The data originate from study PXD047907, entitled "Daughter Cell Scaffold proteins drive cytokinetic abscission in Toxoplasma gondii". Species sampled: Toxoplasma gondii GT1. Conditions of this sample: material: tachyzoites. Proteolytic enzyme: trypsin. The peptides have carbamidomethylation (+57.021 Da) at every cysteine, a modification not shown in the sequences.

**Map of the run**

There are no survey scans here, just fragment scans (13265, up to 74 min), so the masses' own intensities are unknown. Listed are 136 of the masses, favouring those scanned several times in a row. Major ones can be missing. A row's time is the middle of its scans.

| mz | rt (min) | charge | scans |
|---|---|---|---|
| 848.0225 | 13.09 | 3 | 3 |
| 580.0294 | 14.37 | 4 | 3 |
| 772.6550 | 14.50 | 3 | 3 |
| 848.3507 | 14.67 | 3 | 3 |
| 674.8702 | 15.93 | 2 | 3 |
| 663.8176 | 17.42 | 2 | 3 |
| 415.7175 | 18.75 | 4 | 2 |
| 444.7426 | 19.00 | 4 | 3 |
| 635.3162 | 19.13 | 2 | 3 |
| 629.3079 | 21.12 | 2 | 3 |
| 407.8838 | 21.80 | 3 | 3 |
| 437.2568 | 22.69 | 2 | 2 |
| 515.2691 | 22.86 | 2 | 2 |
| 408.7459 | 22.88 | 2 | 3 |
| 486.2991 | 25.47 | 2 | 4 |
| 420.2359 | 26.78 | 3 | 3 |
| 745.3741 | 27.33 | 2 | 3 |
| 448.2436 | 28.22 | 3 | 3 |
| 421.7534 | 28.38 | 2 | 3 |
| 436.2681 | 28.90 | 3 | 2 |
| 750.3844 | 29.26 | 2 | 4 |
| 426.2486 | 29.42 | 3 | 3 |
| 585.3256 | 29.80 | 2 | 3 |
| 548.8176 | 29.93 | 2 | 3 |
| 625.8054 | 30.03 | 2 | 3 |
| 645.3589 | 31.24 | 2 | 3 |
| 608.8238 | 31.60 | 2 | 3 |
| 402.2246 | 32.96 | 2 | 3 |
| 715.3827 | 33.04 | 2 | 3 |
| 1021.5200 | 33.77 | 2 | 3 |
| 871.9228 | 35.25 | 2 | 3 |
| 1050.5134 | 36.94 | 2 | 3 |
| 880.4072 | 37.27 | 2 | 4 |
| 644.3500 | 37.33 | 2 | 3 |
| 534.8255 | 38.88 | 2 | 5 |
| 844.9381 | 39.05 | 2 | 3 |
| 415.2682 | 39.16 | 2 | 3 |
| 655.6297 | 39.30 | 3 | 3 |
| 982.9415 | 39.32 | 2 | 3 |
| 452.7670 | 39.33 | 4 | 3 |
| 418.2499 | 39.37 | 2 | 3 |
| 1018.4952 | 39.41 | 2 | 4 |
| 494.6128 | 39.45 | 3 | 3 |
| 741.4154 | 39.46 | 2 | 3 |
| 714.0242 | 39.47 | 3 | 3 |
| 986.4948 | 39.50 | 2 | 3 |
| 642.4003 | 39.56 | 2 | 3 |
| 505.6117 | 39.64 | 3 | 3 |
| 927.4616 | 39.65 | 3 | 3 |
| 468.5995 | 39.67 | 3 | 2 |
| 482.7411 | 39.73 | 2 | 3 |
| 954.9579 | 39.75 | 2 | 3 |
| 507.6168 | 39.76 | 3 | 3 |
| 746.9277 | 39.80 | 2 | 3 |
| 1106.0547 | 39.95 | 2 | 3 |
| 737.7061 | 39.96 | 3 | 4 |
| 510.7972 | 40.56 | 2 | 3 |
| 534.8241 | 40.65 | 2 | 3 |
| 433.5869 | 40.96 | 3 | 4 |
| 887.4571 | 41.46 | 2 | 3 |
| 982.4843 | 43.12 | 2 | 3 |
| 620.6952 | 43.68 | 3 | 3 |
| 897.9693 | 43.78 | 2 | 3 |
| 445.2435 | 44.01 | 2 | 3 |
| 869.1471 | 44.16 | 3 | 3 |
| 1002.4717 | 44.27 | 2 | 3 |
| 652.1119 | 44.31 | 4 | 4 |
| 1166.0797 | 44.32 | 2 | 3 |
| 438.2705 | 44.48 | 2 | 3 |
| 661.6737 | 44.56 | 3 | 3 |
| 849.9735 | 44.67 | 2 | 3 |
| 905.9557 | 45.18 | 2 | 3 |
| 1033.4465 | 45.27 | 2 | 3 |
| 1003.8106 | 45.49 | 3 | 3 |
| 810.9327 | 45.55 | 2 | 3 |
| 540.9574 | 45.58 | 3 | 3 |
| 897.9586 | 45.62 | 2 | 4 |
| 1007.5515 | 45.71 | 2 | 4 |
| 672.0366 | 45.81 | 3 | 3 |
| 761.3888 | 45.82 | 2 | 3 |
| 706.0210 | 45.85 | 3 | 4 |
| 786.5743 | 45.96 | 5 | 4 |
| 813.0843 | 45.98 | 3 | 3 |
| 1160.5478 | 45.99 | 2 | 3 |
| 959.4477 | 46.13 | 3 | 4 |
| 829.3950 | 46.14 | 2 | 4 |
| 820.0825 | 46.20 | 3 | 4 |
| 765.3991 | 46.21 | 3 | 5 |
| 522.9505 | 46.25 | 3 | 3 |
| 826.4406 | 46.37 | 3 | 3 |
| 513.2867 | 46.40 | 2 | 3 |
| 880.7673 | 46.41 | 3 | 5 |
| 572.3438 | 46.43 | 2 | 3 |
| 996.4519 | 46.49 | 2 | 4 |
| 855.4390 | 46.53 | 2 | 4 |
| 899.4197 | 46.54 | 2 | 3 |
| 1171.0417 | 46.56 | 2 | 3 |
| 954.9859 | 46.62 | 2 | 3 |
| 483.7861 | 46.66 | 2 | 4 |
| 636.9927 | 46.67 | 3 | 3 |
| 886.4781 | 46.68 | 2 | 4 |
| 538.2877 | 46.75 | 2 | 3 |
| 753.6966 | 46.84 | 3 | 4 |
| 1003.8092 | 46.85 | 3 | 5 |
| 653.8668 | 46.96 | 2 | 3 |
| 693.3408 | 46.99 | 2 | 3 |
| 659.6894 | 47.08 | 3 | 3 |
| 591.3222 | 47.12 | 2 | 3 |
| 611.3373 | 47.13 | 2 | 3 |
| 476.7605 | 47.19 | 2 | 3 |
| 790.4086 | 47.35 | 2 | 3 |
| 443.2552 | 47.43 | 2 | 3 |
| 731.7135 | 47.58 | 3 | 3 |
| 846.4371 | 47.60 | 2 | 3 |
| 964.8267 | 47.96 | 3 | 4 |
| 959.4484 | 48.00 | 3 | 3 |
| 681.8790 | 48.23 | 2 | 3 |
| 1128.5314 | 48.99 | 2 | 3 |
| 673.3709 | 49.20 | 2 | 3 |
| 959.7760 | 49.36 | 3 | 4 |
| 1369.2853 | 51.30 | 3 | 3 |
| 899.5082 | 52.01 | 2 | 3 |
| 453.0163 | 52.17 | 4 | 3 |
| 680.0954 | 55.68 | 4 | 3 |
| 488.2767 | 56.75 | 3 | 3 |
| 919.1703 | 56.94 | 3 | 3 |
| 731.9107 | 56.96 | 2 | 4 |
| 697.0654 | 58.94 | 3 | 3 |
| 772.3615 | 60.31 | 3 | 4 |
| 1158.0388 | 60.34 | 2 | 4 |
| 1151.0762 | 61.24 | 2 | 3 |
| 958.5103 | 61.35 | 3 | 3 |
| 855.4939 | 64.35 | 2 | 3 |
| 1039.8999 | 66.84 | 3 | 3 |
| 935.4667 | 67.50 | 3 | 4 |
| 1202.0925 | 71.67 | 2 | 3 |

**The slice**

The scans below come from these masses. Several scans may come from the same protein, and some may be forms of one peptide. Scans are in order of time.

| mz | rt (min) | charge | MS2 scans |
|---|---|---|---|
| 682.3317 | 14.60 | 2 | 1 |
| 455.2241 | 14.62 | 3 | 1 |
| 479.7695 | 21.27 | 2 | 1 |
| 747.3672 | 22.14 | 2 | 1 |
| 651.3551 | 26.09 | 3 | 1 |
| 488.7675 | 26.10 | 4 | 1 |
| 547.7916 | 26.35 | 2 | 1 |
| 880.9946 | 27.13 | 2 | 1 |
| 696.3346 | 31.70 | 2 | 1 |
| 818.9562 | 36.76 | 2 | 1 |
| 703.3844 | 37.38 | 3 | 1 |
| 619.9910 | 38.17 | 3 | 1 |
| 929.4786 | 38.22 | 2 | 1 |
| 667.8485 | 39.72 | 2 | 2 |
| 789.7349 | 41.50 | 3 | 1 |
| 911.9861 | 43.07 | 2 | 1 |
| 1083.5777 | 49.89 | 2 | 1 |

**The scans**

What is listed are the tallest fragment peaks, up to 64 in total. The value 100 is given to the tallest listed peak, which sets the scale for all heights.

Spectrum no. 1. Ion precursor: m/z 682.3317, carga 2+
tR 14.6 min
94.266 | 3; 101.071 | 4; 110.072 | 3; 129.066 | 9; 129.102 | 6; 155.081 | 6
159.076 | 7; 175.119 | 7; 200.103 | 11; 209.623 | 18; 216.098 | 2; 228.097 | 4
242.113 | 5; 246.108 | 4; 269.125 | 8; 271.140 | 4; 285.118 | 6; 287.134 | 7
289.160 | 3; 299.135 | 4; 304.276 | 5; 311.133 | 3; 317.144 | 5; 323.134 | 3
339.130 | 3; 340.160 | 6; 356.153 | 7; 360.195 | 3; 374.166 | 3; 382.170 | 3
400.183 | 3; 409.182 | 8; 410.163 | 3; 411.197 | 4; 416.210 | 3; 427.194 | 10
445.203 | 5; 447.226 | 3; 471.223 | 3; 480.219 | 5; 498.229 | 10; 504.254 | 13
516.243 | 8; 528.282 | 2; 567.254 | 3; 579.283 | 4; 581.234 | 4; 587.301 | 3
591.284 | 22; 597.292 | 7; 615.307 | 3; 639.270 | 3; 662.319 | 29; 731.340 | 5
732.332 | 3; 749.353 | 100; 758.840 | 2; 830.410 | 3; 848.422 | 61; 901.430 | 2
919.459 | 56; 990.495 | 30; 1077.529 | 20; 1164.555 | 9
Suggested sequence: GAASSAAVSASGSANR
Match probability: 99%
Lower-ranked matches: n/a
From: LsmAD domain-containing protein (TGGT1_231440, S7WJ46)
Labelled peaks:
* 101.071 = a2
* 129.066 = b2
* 159.076 = int(AS)
* 175.119 = y1
* 200.103 = b3
* 216.098 = int(ASG)
* 228.097 = int(ASS-H2O)
* 246.108 = int(ASS)
* 269.125 = b4-H2O
* 287.134 = b4
* 289.160 = y2
* 317.144 = int(AASS)
* 356.153 = b5-H2O
* 360.195 = y3
* 374.166 = b5
* 427.194 = b6-H2O
* 445.203 = b6
* 447.226 = y4
* 498.229 = b7-H2O
* 504.254 = y5
* 516.243 = b7
* 591.284 = y6
* 597.292 = b8-H2O
* 615.307 = b8
* 662.319 = y7
* 731.340 = y8-H2O
* 732.332 = y8-NH3
* 749.353 = y8
* 830.410 = y9-H2O
* 848.422 = y9
* 919.459 = y10
* 990.495 = y11
* 1077.529 = y12
* 1164.555 = y13

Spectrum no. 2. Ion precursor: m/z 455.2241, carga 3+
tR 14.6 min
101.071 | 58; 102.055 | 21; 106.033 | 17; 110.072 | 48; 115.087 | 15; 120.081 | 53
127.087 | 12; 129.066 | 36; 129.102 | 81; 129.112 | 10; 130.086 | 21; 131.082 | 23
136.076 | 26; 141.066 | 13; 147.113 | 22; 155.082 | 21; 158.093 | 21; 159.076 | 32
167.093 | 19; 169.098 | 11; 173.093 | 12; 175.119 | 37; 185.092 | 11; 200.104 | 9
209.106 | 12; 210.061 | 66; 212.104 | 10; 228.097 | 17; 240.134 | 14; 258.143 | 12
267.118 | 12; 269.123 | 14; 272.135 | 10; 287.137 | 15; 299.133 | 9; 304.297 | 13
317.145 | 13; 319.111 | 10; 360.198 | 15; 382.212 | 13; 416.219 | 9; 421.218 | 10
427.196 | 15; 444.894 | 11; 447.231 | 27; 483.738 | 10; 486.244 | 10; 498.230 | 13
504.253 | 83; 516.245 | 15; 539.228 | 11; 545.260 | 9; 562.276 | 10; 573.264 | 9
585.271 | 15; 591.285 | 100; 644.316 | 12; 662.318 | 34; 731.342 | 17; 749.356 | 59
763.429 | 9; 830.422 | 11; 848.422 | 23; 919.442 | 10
Same neutral mass as scan 1, at another charge and at about the same time. Shared peaks include that scan's y1, y3, y4, y5, y6, y7, y8 and y9.
Suggested sequence: GAASSAAVSASGSANR
Match probability: 99%
Lower-ranked matches: n/a
From: LsmAD domain-containing protein (TGGT1_231440, S7WJ46)
Labelled peaks:
* 101.071 = a2
* 129.066 = b2
* 129.112 = imm R
* 131.082 = int(AS-CO)
* 141.066 = int(AS-H2O)
* 158.093 = y1-NH3
* 159.076 = int(AS)
* 175.119 = y1
* 200.104 = b3
* 240.134 = int(AVS-H2O)
* 258.143 = int(AVS)
* 269.123 = b4-H2O
* 272.135 = y2-NH3
* 287.137 = b4
* 317.145 = int(AASS)
* 360.198 = y3
* 427.196 = b6-H2O
* 447.231 = y4
* 486.244 = y5-H2O
* 498.230 = b7-H2O
* 504.253 = y5
* 516.245 = b7
* 573.264 = y6-H2O
* 591.285 = y6
* 644.316 = y7-H2O
* 662.318 = y7
* 731.342 = y8-H2O
* 749.356 = y8
* 830.422 = y9-H2O
* 848.422 = y9

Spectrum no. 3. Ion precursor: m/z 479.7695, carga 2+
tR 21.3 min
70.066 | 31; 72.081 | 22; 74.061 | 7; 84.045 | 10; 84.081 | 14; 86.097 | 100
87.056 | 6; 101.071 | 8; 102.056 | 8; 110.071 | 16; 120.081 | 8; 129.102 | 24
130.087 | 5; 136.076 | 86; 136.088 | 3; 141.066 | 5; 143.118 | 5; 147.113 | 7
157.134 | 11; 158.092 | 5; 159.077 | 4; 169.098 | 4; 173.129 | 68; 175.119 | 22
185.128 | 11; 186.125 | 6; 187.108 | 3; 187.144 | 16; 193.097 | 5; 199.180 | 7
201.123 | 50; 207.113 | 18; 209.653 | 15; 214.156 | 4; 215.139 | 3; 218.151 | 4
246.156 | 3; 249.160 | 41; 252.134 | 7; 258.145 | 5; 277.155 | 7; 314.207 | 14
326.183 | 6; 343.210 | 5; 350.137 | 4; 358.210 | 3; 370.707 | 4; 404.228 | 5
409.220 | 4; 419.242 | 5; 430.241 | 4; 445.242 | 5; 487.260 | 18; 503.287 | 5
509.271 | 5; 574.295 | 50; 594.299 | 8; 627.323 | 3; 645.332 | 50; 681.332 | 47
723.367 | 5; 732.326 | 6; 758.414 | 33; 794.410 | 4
Suggested sequence: SILASGSPAR
Match probability: 99%
Lower-ranked matches: n/a
From: LsmAD domain-containing protein (TGGT1_231440, S7WJ46)
Labelled peaks:
* 70.066 = imm P
* 86.097 = imm L/I
* 141.066 = int(AS-H2O)
* 157.134 = int(LA-CO)
* 158.092 = y1-NH3
* 159.077 = int(AS)
* 169.098 = int(PA)
* 173.129 = a2
* 175.119 = y1
* 185.128 = int(LA)
* 201.123 = b2
* 246.156 = y2
* 314.207 = b3
* 326.183 = y3-NH3
* 343.210 = y3
* 370.707 = y8-H2O²⁺
* 430.241 = y4
* 487.260 = y5
* 574.295 = y6
* 627.323 = y7-H2O
* 645.332 = y7
* 758.414 = y8

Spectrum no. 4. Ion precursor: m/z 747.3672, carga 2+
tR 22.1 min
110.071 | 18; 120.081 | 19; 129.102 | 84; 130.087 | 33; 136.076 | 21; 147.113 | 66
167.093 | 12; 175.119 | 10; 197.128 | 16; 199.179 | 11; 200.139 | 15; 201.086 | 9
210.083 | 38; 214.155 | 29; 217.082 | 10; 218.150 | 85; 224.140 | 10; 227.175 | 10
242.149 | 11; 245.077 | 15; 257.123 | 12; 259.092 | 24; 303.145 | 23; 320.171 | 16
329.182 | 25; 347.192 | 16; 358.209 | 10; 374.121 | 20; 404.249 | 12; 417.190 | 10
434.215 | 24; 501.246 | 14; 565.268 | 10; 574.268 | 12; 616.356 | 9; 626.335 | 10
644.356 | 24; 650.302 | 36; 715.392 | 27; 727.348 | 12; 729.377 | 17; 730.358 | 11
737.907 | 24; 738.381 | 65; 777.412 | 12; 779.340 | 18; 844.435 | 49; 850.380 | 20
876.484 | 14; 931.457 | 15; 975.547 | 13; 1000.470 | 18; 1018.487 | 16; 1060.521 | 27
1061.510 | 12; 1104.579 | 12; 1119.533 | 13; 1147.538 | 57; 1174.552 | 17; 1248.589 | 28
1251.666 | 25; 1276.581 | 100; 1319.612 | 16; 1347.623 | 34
Suggested sequence: YRNPLAESSEEAK
Match probability: 99%
Lower-ranked matches: n/a
From: Nuclear factor NF7 (TGGT1_248810, S7V0H2)
Labelled peaks:
* 129.102 = y1-H2O
* 130.087 = y1-NH3
* 136.076 = imm Y
* 147.113 = y1
* 200.139 = y2-H2O
* 201.086 = int(AE)
* 217.082 = int(ES)
* 218.150 = y2
* 259.092 = int(EE)
* 303.145 = b2-NH3
* 320.171 = b2
* 329.182 = y3-H2O
* 347.192 = y3
* 417.190 = b3-NH3
* 434.215 = b3
* 501.246 = b9-NH3²⁺
* 565.268 = b10-H2O²⁺
* 574.268 = b10²⁺
* 616.356 = a5
* 626.335 = b5-H2O
* 644.356 = b5
* 650.302 = y6
* 715.392 = b6
* 779.340 = y7
* 844.435 = b7
* 850.380 = y8
* 931.457 = b8
* 1000.470 = b9-H2O
* 1018.487 = b9
* 1060.521 = y10
* 1147.538 = b10
* 1174.552 = y11
* 1248.589 = a11
* 1276.581 = b11
* 1347.623 = b12

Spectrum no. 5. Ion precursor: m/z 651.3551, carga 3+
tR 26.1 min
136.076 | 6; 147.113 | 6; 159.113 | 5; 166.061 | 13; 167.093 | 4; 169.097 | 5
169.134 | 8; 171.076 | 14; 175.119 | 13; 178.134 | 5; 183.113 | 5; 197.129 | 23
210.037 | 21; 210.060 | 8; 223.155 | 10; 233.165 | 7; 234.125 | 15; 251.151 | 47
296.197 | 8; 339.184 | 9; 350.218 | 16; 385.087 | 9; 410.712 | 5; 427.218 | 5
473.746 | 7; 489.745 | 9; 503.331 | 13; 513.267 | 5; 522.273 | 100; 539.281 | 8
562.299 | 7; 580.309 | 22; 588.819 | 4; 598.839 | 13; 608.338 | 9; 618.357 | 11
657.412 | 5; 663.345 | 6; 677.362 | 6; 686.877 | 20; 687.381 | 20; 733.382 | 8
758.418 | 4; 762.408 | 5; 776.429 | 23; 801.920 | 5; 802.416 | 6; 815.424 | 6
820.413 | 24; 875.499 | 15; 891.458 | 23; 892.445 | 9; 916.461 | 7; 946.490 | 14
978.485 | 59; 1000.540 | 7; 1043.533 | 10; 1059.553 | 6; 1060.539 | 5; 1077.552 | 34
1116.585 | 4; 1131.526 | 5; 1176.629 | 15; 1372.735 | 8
Suggested sequence: LHVTEPVVVSASDDKTVR
Match probability: 99%
Lower-ranked matches: n/a
From: Pre-mRNA-processing factor 19 (TGGT1_320210, A0A125YIX6)
Labelled peaks:
* 169.134 = int(PV-CO)
* 175.119 = y1
* 197.129 = int(PV)
* 223.155 = a2
* 251.151 = b2
* 296.197 = int(PVV)
* 339.184 = b6²⁺
* 350.218 = b3
* 410.712 = y7²⁺
* 427.218 = int(VTEP)
* 489.745 = y9²⁺
* 503.331 = y4
* 539.281 = y10²⁺
* 562.299 = b5-H2O
* 580.309 = b5
* 588.819 = y11²⁺
* 618.357 = y5
* 677.362 = b6
* 686.877 = y13²⁺
* 687.381 = y13²⁺ M+1
* 733.382 = y6
* 758.418 = b7-H2O
* 776.429 = b7
* 801.920 = y15²⁺
* 802.416 = y15²⁺ M+1
* 820.413 = y7
* 875.499 = b8
* 891.458 = y8
* 978.485 = y9
* 1059.553 = y10-H2O
* 1077.552 = y10
* 1176.629 = y11
* 1372.735 = y13

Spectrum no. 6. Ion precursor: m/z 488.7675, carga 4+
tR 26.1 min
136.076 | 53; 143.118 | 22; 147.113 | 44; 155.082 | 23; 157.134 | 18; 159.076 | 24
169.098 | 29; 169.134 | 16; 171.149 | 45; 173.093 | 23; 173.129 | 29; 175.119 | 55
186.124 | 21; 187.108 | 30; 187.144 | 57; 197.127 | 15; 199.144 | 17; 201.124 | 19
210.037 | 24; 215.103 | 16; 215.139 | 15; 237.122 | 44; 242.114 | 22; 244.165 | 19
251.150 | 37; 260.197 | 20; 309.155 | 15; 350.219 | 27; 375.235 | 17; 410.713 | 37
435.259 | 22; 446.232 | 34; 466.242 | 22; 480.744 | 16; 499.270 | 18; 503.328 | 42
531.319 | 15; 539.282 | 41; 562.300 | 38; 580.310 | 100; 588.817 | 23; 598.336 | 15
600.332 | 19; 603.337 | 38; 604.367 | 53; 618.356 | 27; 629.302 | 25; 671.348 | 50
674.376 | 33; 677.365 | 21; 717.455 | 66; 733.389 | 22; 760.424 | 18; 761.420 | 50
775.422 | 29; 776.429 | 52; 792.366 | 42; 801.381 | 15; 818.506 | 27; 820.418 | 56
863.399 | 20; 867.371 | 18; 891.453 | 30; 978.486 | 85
The same neutral mass as scan 5, at another charge and at about the same time. The peaks in common include scan 5's y5, y6, y7, y7²⁺, y8, y9, y10²⁺ and y11²⁺.
Suggested sequence: LHVTEPVVVSASDDKTVR
Match probability: 99%
Lower-ranked matches: n/a
From: Pre-mRNA-processing factor 19 (TGGT1_320210, A0A125YIX6)
Labelled peaks:
* 175.119 = y1
* 251.150 = b2
* 350.219 = b3
* 375.235 = y3
* 410.713 = y7²⁺
* 446.232 = y8²⁺
* 480.744 = y9-H2O²⁺
* 503.328 = y4
* 539.282 = y10²⁺
* 562.300 = b5-H2O
* 580.310 = b5
* 588.817 = y11²⁺
* 618.356 = y5
* 677.365 = b6
* 733.389 = y6
* 776.429 = b7
* 820.418 = y7
* 891.453 = y8
* 978.486 = y9

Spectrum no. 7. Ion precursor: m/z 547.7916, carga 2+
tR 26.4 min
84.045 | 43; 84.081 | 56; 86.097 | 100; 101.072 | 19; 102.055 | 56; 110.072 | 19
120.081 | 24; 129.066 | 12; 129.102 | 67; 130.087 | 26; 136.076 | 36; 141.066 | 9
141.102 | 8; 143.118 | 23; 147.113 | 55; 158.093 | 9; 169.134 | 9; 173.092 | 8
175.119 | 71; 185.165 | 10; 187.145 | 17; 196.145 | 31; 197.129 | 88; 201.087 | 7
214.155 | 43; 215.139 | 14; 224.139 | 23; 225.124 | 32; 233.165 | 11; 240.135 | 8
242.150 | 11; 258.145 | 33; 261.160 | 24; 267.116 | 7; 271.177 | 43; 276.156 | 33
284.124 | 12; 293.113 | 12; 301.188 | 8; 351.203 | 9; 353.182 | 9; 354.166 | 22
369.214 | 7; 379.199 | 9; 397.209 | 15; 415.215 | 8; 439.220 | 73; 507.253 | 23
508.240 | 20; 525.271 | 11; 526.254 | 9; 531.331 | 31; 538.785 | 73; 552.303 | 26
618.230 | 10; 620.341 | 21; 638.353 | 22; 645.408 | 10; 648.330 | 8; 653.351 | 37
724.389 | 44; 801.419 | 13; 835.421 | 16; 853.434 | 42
Suggested sequence: QLEATIYEK
Match probability: 99%
Lower-ranked matches: n/a
From: Nuclear factor NF7 (TGGT1_248810, S7V0H2)
Labelled peaks:
* 84.045 = imm E-H2O
* 84.081 = imm K-NH3
* 86.097 = imm L/I
* 101.072 = a1
* 102.055 = imm E
* 129.102 = y1-H2O
* 130.087 = y1-NH3
* 136.076 = imm Y
* 147.113 = y1
* 173.092 = int(AT)
* 187.145 = int(TI-CO)
* 197.129 = int(TI-H2O)
* 201.087 = int(EA)
* 214.155 = a2
* 215.139 = int(TI)
* 224.139 = b2-H2O
* 225.124 = b2-NH3
* 242.150 = b2
* 258.145 = y2-H2O
* 276.156 = y2
* 293.113 = int(YE)
* 353.182 = b3-H2O
* 354.166 = b3-NH3
* 439.220 = y3
* 525.271 = b5-H2O
* 526.254 = b5-NH3
* 538.785 = prec-H2O²⁺
* 552.303 = y4
* 638.353 = b6-H2O
* 653.351 = y5
* 724.389 = y6
* 801.419 = b7-H2O
* 835.421 = y7-H2O
* 853.434 = y7

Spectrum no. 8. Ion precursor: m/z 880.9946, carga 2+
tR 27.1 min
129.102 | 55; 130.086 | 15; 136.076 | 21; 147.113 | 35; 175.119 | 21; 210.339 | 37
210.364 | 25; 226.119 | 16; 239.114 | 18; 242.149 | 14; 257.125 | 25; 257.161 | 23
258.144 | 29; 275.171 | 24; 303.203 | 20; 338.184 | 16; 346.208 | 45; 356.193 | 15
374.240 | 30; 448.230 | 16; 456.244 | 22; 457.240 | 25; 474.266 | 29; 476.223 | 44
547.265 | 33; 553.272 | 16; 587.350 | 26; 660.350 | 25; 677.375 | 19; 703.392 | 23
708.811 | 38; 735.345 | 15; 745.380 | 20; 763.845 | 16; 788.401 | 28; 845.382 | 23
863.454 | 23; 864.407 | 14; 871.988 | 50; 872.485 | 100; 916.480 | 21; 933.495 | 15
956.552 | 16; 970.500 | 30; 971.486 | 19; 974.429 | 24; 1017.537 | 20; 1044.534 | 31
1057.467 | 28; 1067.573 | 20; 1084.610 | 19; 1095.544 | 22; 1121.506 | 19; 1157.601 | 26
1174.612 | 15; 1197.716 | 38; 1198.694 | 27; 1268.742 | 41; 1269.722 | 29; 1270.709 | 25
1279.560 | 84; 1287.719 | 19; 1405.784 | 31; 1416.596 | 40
Suggested sequence: QQVHALQQQLLQAQK
Match probability: 99%
Lower-ranked matches: n/a
From: Pre-mRNA-processing factor 19 (TGGT1_320210, A0A125YIX6)
Labelled peaks:
* 129.102 = y1-H2O
* 130.086 = y1-NH3
* 147.113 = y1
* 239.114 = b2-H2O
* 242.149 = int(LQ)
* 257.125 = b2
* 257.161 = y2-H2O
* 258.144 = y2-NH3
* 275.171 = y2
* 338.184 = b3-H2O
* 346.208 = y3
* 356.193 = b3
* 457.240 = y4-NH3
* 474.266 = y4
* 476.223 = b4-NH3
* 547.265 = b5-NH3
* 587.350 = y5
* 660.350 = b6-NH3
* 677.375 = b6
* 703.392 = y12²⁺
* 788.401 = b7-NH3
* 871.988 = prec-H2O²⁺
* 872.485 = prec-NH3²⁺
* 933.495 = b8
* 956.552 = y8
* 1044.534 = b9-NH3
* 1067.573 = y9-NH3
* 1084.610 = y9
* 1157.601 = b10-NH3
* 1268.742 = y11
* 1269.722 = b11-H2O
* 1287.719 = b11
* 1405.784 = y12

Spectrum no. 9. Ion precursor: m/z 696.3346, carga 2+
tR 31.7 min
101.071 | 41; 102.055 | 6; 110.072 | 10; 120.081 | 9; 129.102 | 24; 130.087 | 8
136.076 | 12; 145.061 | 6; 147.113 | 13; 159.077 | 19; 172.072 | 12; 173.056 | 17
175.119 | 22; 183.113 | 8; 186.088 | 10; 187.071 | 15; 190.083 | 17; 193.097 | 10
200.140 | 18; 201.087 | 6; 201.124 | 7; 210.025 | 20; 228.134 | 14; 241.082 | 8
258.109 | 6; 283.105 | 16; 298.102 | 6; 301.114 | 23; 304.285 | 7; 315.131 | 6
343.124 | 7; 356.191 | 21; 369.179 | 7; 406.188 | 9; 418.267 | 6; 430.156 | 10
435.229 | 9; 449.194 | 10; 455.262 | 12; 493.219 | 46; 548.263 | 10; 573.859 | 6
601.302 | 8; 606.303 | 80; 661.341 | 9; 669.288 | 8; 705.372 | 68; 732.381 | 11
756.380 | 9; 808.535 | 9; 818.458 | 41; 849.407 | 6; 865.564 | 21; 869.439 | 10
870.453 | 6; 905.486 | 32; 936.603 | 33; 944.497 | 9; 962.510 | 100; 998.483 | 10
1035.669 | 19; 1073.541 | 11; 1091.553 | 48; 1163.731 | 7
Suggested sequence: DGQEGSLVLSCAR
Match probability: 99%
Lower-ranked matches: n/a
From: LsmAD domain-containing protein (TGGT1_231440, S7WJ46)
Labelled peaks:
* 101.071 = imm Q
* 102.055 = imm E
* 145.061 = a2
* 159.077 = int(EG-CO)
* 173.056 = b2
* 175.119 = y1
* 183.113 = int(SL-H2O)
* 186.088 = int(GQ)
* 187.071 = int(EG)
* 201.124 = int(SL)
* 258.109 = int(QE)
* 283.105 = b3-H2O
* 301.114 = b3
* 315.131 = int(GQE)
* 406.188 = y3
* 430.156 = b4
* 493.219 = y4
* 601.302 = y11-H2O²⁺
* 606.303 = y5
* 669.288 = b7-H2O
* 705.372 = y6
* 818.458 = y7
* 905.486 = y8
* 944.497 = y9-H2O
* 962.510 = y9
* 1073.541 = y10-H2O
* 1091.553 = y10
Likely interfering peptide: NLQVAGPVRLPVK (2+), giving y1 147.113, b2 228.134, b3 356.191, b4 455.262, y8 865.564, y9 936.603, y10 1035.669, y11 1163.731

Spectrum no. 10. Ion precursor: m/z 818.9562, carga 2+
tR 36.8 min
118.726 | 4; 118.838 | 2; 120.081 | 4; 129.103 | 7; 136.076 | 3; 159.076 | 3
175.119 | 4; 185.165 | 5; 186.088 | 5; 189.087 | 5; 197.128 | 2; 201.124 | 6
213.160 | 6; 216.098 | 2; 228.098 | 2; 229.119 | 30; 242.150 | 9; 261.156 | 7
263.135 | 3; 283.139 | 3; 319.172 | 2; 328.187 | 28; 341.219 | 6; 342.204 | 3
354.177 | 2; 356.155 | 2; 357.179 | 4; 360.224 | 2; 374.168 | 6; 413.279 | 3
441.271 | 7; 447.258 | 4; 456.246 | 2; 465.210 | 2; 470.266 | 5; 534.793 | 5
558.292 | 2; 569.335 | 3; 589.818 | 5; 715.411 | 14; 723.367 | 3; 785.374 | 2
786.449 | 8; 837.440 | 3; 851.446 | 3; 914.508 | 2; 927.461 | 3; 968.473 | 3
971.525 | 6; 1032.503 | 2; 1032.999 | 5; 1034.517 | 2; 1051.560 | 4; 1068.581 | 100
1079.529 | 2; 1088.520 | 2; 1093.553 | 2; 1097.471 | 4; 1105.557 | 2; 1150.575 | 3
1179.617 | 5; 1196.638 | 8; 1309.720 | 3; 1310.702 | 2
Suggested sequence: VEVLQPGQAPSVLGSR
Match probability: 99%
Lower-ranked matches: n/a
From: Uncharacterized protein (TGGT1_314070, S7UUG7)
Labelled peaks:
* 175.119 = y1
* 185.165 = int(VL-CO)
* 186.088 = int(GQ)
* 201.124 = a2
* 213.160 = int(VL)
* 229.119 = b2
* 242.150 = int(LQ)
* 283.139 = int(QPG)
* 319.172 = y3
* 328.187 = b3
* 341.219 = int(VLQ)
* 342.204 = int(EVL)
* 354.177 = int(PGQA)
* 413.279 = a4
* 441.271 = b4
* 534.793 = y11²⁺
* 569.335 = b5
* 589.818 = y12-H2O²⁺
* 715.411 = y7
* 786.449 = y8
* 914.508 = y9
* 971.525 = y10
* 1051.560 = y11-NH3
* 1068.581 = y11
* 1179.617 = y12-NH3
* 1196.638 = y12
* 1309.720 = y13

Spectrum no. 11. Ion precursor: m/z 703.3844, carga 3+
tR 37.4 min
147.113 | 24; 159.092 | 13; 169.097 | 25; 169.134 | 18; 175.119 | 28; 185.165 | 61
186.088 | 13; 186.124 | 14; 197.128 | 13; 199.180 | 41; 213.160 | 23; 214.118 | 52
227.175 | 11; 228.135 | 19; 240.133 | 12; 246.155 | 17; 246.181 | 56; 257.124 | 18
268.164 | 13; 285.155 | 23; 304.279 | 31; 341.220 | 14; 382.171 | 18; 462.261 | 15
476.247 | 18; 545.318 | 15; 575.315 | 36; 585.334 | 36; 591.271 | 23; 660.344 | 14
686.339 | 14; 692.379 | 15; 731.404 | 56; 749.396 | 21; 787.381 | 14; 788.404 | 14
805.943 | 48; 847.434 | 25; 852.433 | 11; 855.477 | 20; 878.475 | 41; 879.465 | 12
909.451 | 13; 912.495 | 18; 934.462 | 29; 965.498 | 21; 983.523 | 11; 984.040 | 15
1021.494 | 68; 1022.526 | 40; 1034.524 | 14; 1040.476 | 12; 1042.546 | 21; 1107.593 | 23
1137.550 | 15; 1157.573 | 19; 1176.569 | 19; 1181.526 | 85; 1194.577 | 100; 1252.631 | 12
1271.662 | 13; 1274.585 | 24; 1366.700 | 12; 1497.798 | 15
Suggested sequence: AAAANVINLLDHTDKVTDVK
Match probability: 99%
Lower-ranked matches: n/a
From: Pre-mRNA-processing factor 19 (TGGT1_320210, A0A125YIX6)
Labelled peaks:
* 147.113 = y1
* 186.124 = a3
* 214.118 = b3
* 246.181 = y2
* 257.124 = int(AAN)
* 285.155 = b4
* 341.220 = int(INL)
* 382.171 = b5-NH3
* 462.261 = y4
* 692.379 = y12²⁺
* 749.396 = y13²⁺
* 805.943 = y14²⁺
* 855.477 = y15²⁺
* 912.495 = y16²⁺
* 983.523 = y18²⁺
* 1042.546 = y9
* 1157.573 = y10
* 1252.631 = y11-H2O
* 1366.700 = y12-NH3
* 1497.798 = y13

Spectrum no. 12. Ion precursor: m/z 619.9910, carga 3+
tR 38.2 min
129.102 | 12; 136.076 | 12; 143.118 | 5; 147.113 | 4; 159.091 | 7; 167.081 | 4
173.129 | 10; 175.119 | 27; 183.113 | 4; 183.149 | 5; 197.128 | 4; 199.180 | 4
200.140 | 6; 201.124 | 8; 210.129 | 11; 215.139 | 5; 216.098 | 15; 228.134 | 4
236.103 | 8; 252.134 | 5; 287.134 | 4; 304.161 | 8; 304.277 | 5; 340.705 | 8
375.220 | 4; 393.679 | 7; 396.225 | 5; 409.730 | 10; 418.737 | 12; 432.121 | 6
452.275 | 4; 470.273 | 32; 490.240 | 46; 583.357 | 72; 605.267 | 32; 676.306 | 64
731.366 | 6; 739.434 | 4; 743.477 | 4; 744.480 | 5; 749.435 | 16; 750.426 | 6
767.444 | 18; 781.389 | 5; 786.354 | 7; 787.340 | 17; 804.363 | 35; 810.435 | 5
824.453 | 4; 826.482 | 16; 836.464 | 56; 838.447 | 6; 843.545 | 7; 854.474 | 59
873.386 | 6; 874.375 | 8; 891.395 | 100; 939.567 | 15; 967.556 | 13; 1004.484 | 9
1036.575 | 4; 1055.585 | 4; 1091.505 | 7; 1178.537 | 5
Suggested sequence: VRVDLPSSISQADWER
Match probability: 99%
Lower-ranked matches: n/a
From: Nuclear factor NF7 (TGGT1_248810, S7V0H2)
Labelled peaks:
* 159.091 = imm W
* 173.129 = int(SI-CO)
* 175.119 = y1
* 183.113 = int(SI-H2O)
* 201.124 = int(SI)
* 216.098 = int(SQ)
* 287.134 = y2-NH3
* 304.161 = y2
* 340.705 = b6²⁺
* 375.220 = b7-H2O²⁺
* 393.679 = y6-H2O²⁺
* 418.737 = b8-H2O²⁺
* 470.273 = b4
* 490.240 = y3
* 583.357 = b5
* 605.267 = y4
* 676.306 = y5
* 749.435 = b7-H2O
* 767.444 = b7
* 786.354 = y6-H2O
* 787.340 = y6-NH3
* 804.363 = y6
* 826.482 = a8
* 836.464 = b8-H2O
* 854.474 = b8
* 873.386 = y7-H2O
* 874.375 = y7-NH3
* 891.395 = y7
* 939.567 = a9
* 967.556 = b9
* 1004.484 = y8
* 1036.575 = b10-H2O
* 1091.505 = y9
* 1178.537 = y10

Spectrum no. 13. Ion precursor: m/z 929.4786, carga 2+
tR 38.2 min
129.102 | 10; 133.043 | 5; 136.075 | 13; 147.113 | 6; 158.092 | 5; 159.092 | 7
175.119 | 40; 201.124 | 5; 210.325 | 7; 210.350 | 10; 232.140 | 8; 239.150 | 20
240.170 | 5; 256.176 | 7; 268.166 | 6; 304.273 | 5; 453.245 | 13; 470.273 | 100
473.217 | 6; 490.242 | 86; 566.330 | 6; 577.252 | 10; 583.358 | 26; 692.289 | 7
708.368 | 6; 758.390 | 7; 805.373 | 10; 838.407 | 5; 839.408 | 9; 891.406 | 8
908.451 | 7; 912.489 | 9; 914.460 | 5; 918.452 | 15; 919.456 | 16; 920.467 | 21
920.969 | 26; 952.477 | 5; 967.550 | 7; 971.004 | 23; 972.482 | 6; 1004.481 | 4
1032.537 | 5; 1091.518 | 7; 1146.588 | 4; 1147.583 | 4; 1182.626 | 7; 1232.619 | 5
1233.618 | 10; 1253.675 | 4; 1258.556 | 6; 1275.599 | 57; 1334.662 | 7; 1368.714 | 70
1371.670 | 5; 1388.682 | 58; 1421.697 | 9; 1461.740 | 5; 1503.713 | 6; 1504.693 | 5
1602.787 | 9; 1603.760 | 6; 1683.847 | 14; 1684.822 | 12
Same neutral mass as scan 12, in a different charge state and at about the same time. Shared peaks include that scan's b4, b5, b9, y1, y3, y7, y8 and y9.
Suggested sequence: VRVDLPSSISQADWER
Match probability: 99%
Lower-ranked matches: n/a
From: Nuclear factor NF7 (TGGT1_248810, S7V0H2)
Labelled peaks:
* 158.092 = y1-NH3
* 159.092 = imm W
* 175.119 = y1
* 201.124 = int(SI)
* 239.150 = b2-NH3
* 256.176 = b2
* 453.245 = b4-NH3
* 470.273 = b4
* 473.217 = y3-NH3
* 490.242 = y3
* 566.330 = b5-NH3
* 583.358 = b5
* 891.406 = y7
* 920.467 = prec-H2O²⁺
* 920.969 = prec-NH3²⁺
* 967.550 = b9
* 1004.481 = y8
* 1091.518 = y9
* 1253.675 = b12
* 1275.599 = y11
* 1368.714 = b13
* 1371.670 = y12-NH3
* 1388.682 = y12
* 1503.713 = y13
* 1602.787 = y14
* 1683.847 = b15

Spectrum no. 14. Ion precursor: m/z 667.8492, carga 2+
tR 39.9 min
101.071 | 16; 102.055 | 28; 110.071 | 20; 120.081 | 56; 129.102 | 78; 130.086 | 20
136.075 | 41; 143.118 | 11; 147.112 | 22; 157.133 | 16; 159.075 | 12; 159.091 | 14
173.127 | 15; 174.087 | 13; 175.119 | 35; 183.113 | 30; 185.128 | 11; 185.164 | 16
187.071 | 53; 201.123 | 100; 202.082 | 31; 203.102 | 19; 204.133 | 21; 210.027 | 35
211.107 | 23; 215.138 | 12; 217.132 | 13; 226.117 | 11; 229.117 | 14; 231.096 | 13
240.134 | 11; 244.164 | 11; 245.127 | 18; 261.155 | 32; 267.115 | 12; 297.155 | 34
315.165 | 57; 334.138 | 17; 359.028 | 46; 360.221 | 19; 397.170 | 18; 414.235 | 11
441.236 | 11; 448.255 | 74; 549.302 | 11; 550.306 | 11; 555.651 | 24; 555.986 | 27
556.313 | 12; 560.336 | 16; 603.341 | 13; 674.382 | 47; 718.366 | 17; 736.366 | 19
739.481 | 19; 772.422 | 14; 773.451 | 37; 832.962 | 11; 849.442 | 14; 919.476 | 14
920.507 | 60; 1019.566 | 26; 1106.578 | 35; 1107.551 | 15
Suggested sequence: EVGEFVNSLVNK
Match probability: 99%
Lower-ranked matches: n/a
From: LsmAD domain-containing protein (TGGT1_231440, S7WJ46)
Labelled peaks:
* 102.055 = a1
* 120.081 = imm F
* 129.102 = y1-H2O
* 130.086 = y1-NH3
* 147.112 = y1
* 201.123 = a2
* 211.107 = b2-H2O
* 229.117 = b2
* 261.155 = y2
* 297.155 = int(NSL-H2O)
* 315.165 = int(NSL)
* 334.138 = int(GEF)
* 360.221 = y3
* 397.170 = b4-H2O
* 414.235 = int(VNSL)
* 560.336 = y5
* 674.382 = y6
* 773.451 = y7
* 920.507 = y8
* 1106.578 = y10

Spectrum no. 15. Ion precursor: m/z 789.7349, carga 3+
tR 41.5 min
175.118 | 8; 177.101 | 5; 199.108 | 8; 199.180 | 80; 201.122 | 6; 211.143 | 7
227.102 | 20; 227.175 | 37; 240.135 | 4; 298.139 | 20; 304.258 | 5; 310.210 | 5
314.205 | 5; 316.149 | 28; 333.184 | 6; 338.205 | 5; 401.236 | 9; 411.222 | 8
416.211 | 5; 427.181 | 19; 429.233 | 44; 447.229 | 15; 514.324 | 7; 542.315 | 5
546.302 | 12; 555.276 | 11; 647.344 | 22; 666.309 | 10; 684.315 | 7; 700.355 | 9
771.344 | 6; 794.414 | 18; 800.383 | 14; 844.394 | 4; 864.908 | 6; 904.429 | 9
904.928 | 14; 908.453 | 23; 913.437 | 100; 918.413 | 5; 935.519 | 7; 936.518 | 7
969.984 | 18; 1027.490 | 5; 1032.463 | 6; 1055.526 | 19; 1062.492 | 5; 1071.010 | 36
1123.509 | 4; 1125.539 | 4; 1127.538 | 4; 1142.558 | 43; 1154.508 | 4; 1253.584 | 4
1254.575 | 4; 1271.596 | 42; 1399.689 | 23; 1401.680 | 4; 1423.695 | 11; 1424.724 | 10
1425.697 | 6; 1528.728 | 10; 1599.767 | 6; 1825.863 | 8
Suggested sequence: IISDIPEAEKESFNFTVNSAR
Match probability: 99%
Lower-ranked matches: n/a
From: Nuclear factor NF7 (TGGT1_248810, S7V0H2)
Labelled peaks:
* 175.118 = y1
* 199.108 = int(PE-CO)
* 199.180 = a2
* 201.122 = int(IS)
* 211.143 = int(IP)
* 227.102 = int(PE)
* 227.175 = b2
* 298.139 = int(PEA)
* 314.205 = b3
* 316.149 = int(ISD)
* 333.184 = y3
* 401.236 = a4
* 411.222 = b4-H2O
* 427.181 = int(PEAE)
* 429.233 = b4
* 447.229 = y4
* 514.324 = a5
* 542.315 = b5
* 546.302 = y5
* 555.276 = int(PEAEK)
* 647.344 = y6
* 684.315 = int(PEAEKE)
* 700.355 = y12²⁺
* 794.414 = y7
* 800.383 = y14²⁺
* 864.908 = y15²⁺
* 904.429 = y16-H2O²⁺
* 904.928 = y16-NH3²⁺
* 908.453 = y8
* 913.437 = y16²⁺
* 969.984 = y17²⁺
* 1027.490 = y18²⁺
* 1055.526 = y9
* 1062.492 = y19-NH3²⁺
* 1071.010 = y19²⁺
* 1125.539 = y10-NH3
* 1127.538 = y20²⁺
* 1142.558 = y10
* 1253.584 = y11-H2O
* 1254.575 = y11-NH3
* 1271.596 = y11
* 1399.689 = y12
* 1528.728 = y13
* 1599.767 = y14
* 1825.863 = y16

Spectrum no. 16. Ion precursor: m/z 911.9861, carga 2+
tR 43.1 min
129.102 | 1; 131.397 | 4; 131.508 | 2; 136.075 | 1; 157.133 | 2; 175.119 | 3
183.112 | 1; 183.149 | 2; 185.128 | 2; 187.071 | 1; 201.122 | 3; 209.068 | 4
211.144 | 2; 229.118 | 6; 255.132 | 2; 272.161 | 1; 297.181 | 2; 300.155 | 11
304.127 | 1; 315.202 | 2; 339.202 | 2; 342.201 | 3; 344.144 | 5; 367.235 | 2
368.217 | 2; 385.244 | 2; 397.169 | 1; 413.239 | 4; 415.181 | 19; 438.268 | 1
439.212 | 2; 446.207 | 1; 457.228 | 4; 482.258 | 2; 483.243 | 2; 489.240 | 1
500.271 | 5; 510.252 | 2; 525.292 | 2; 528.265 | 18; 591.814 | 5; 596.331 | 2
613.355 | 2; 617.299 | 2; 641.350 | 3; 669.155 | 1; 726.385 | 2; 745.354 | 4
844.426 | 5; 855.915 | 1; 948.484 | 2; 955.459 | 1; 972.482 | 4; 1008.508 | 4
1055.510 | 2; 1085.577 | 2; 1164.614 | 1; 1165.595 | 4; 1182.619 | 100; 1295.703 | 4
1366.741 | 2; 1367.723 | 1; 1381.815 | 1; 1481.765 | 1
Suggested sequence: LDLDAIPLQVQQQADR
Match probability: 99%
Lower-ranked matches: n/a
From: LsmAD domain-containing protein (TGGT1_231440, S7WJ46)
Labelled peaks:
* 157.133 = int(AI-CO)
* 175.119 = y1
* 183.149 = int(IP-CO)
* 185.128 = int(AI)
* 187.071 = int(DA)
* 201.122 = a2
* 211.144 = int(IP)
* 229.118 = b2
* 300.155 = int(LDA)
* 339.202 = int(PLQ)
* 342.201 = b3
* 344.144 = int(DLD)
* 413.239 = int(LDAI)
* 415.181 = int(DLDA)
* 438.268 = int(PLQV)
* 457.228 = b4
* 489.240 = y4
* 500.271 = a5
* 510.252 = b5-H2O
* 528.265 = b5
* 591.814 = y10²⁺
* 613.355 = a6
* 617.299 = y5
* 641.350 = b6
* 745.354 = y6
* 844.426 = y7
* 955.459 = y8-NH3
* 972.482 = y8
* 1085.577 = y9
* 1164.614 = y10-H2O
* 1165.595 = y10-NH3
* 1182.619 = y10
* 1295.703 = y11
* 1366.741 = y12
* 1481.765 = y13

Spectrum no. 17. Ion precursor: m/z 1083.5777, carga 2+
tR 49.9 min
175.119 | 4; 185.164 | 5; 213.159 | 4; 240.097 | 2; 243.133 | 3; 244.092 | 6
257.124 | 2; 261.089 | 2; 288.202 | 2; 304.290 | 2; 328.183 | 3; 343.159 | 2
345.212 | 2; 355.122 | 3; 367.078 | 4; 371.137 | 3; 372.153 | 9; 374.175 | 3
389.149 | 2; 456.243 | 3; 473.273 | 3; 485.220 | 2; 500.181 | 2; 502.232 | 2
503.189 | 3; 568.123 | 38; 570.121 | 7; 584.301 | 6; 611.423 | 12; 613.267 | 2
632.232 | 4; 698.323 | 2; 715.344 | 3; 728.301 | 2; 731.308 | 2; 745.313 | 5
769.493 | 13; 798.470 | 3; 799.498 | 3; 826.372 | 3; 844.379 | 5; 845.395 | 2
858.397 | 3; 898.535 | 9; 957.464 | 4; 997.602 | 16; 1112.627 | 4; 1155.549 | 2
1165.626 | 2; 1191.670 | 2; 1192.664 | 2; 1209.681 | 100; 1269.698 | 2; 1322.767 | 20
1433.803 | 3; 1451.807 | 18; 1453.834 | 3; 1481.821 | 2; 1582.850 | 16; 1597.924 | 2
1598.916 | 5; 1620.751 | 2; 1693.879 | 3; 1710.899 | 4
Suggested sequence: LVDQQMELPDVEGTPLLIR
Match probability: 99%
Lower-ranked matches: n/a
From: Nuclear factor NF7 (TGGT1_248810, S7V0H2)
Labelled peaks:
* 175.119 = y1
* 185.164 = a2
* 213.159 = b2
* 243.133 = int(EL)
* 244.092 = int(DQ)
* 257.124 = int(QQ)
* 261.089 = int(ME)
* 288.202 = y2
* 328.183 = b3
* 343.159 = int(VDQ)
* 371.137 = int(QME-H2O)
* 372.153 = int(DQQ)
* 374.175 = int(MEL)
* 389.149 = int(QME)
* 456.243 = b4
* 502.232 = int(QMEL)
* 503.189 = int(DQQM)
* 584.301 = b5
* 611.423 = y5
* 698.323 = b6-NH3
* 715.344 = b6
* 769.493 = y7
* 826.372 = b7-H2O
* 844.379 = b7
* 898.535 = y8
* 957.464 = b8
* 997.602 = y9
* 1112.627 = y10
* 1191.670 = y11-H2O
* 1192.664 = y11-NH3
* 1209.681 = y11
* 1322.767 = y12
* 1433.803 = y13-H2O
* 1451.807 = y13
* 1582.850 = y14
* 1693.879 = y15-NH3
* 1710.899 = y15

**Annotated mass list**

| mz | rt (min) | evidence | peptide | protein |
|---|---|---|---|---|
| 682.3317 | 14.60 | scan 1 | GAASSAAVSASGSANR | LsmAD domain-containing protein (S7WJ46) |
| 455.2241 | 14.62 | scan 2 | GAASSAAVSASGSANR | LsmAD domain-containing protein (S7WJ46) |
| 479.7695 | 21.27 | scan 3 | SILASGSPAR | LsmAD domain-containing protein (S7WJ46) |
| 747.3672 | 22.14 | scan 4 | YRNPLAESSEEAK | Nuclear factor NF7 (S7V0H2) |
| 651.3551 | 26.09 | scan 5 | LHVTEPVVVSASDDKTVR | Pre-mRNA-processing factor 19 (A0A125YIX6) |
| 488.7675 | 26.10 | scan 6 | LHVTEPVVVSASDDKTVR | Pre-mRNA-processing factor 19 (A0A125YIX6) |
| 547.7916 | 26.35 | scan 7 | QLEATIYEK | Nuclear factor NF7 (S7V0H2) |
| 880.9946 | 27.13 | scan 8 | QQVHALQQQLLQAQK | Pre-mRNA-processing factor 19 (A0A125YIX6) |
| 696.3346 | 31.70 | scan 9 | DGQEGSLVLSCAR | LsmAD domain-containing protein (S7WJ46) |
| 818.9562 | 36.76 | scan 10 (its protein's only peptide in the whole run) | VEVLQPGQAPSVLGSR | Uncharacterized protein (S7UUG7) (rests on one peptide) |
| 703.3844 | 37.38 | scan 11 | AAAANVINLLDHTDKVTDVK | Pre-mRNA-processing factor 19 (A0A125YIX6) |
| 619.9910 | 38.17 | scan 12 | VRVDLPSSISQADWER | Nuclear factor NF7 (S7V0H2) |
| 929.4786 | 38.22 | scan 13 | VRVDLPSSISQADWER | Nuclear factor NF7 (S7V0H2) |
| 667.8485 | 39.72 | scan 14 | EVGEFVNSLVNK | LsmAD domain-containing protein (S7WJ46) |
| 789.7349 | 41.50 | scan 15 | IISDIPEAEKESFNFTVNSAR | Nuclear factor NF7 (S7V0H2) |
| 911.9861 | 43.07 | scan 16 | LDLDAIPLQVQQQADR | LsmAD domain-containing protein (S7WJ46) |
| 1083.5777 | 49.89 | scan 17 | LVDQQMELPDVEGTPLLIR | Nuclear factor NF7 (S7V0H2) |

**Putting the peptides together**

- Scans 1, 2, 3, 9, 14 and 16: 5 peptides of LsmAD domain-containing protein (TGGT1_231440, S7WJ46). These scans cover residues 70-82, 232-247, 365-380, 468-477 and 1058-1069 of its 1524 residues.
- Scans 4, 7, 12, 13, 15 and 17: 5 peptides of Nuclear factor NF7 (TGGT1_248810, S7V0H2). These scans cover residues 27-42, 168-176, 311-323, 390-408 and 429-449 of its 497 residues.
- Scans 5, 6, 8 and 11: 3 peptides of Pre-mRNA-processing factor 19 (TGGT1_320210, A0A125YIX6). These scans cover residues 130-144, 262-279 and 468-487 of its 515 residues.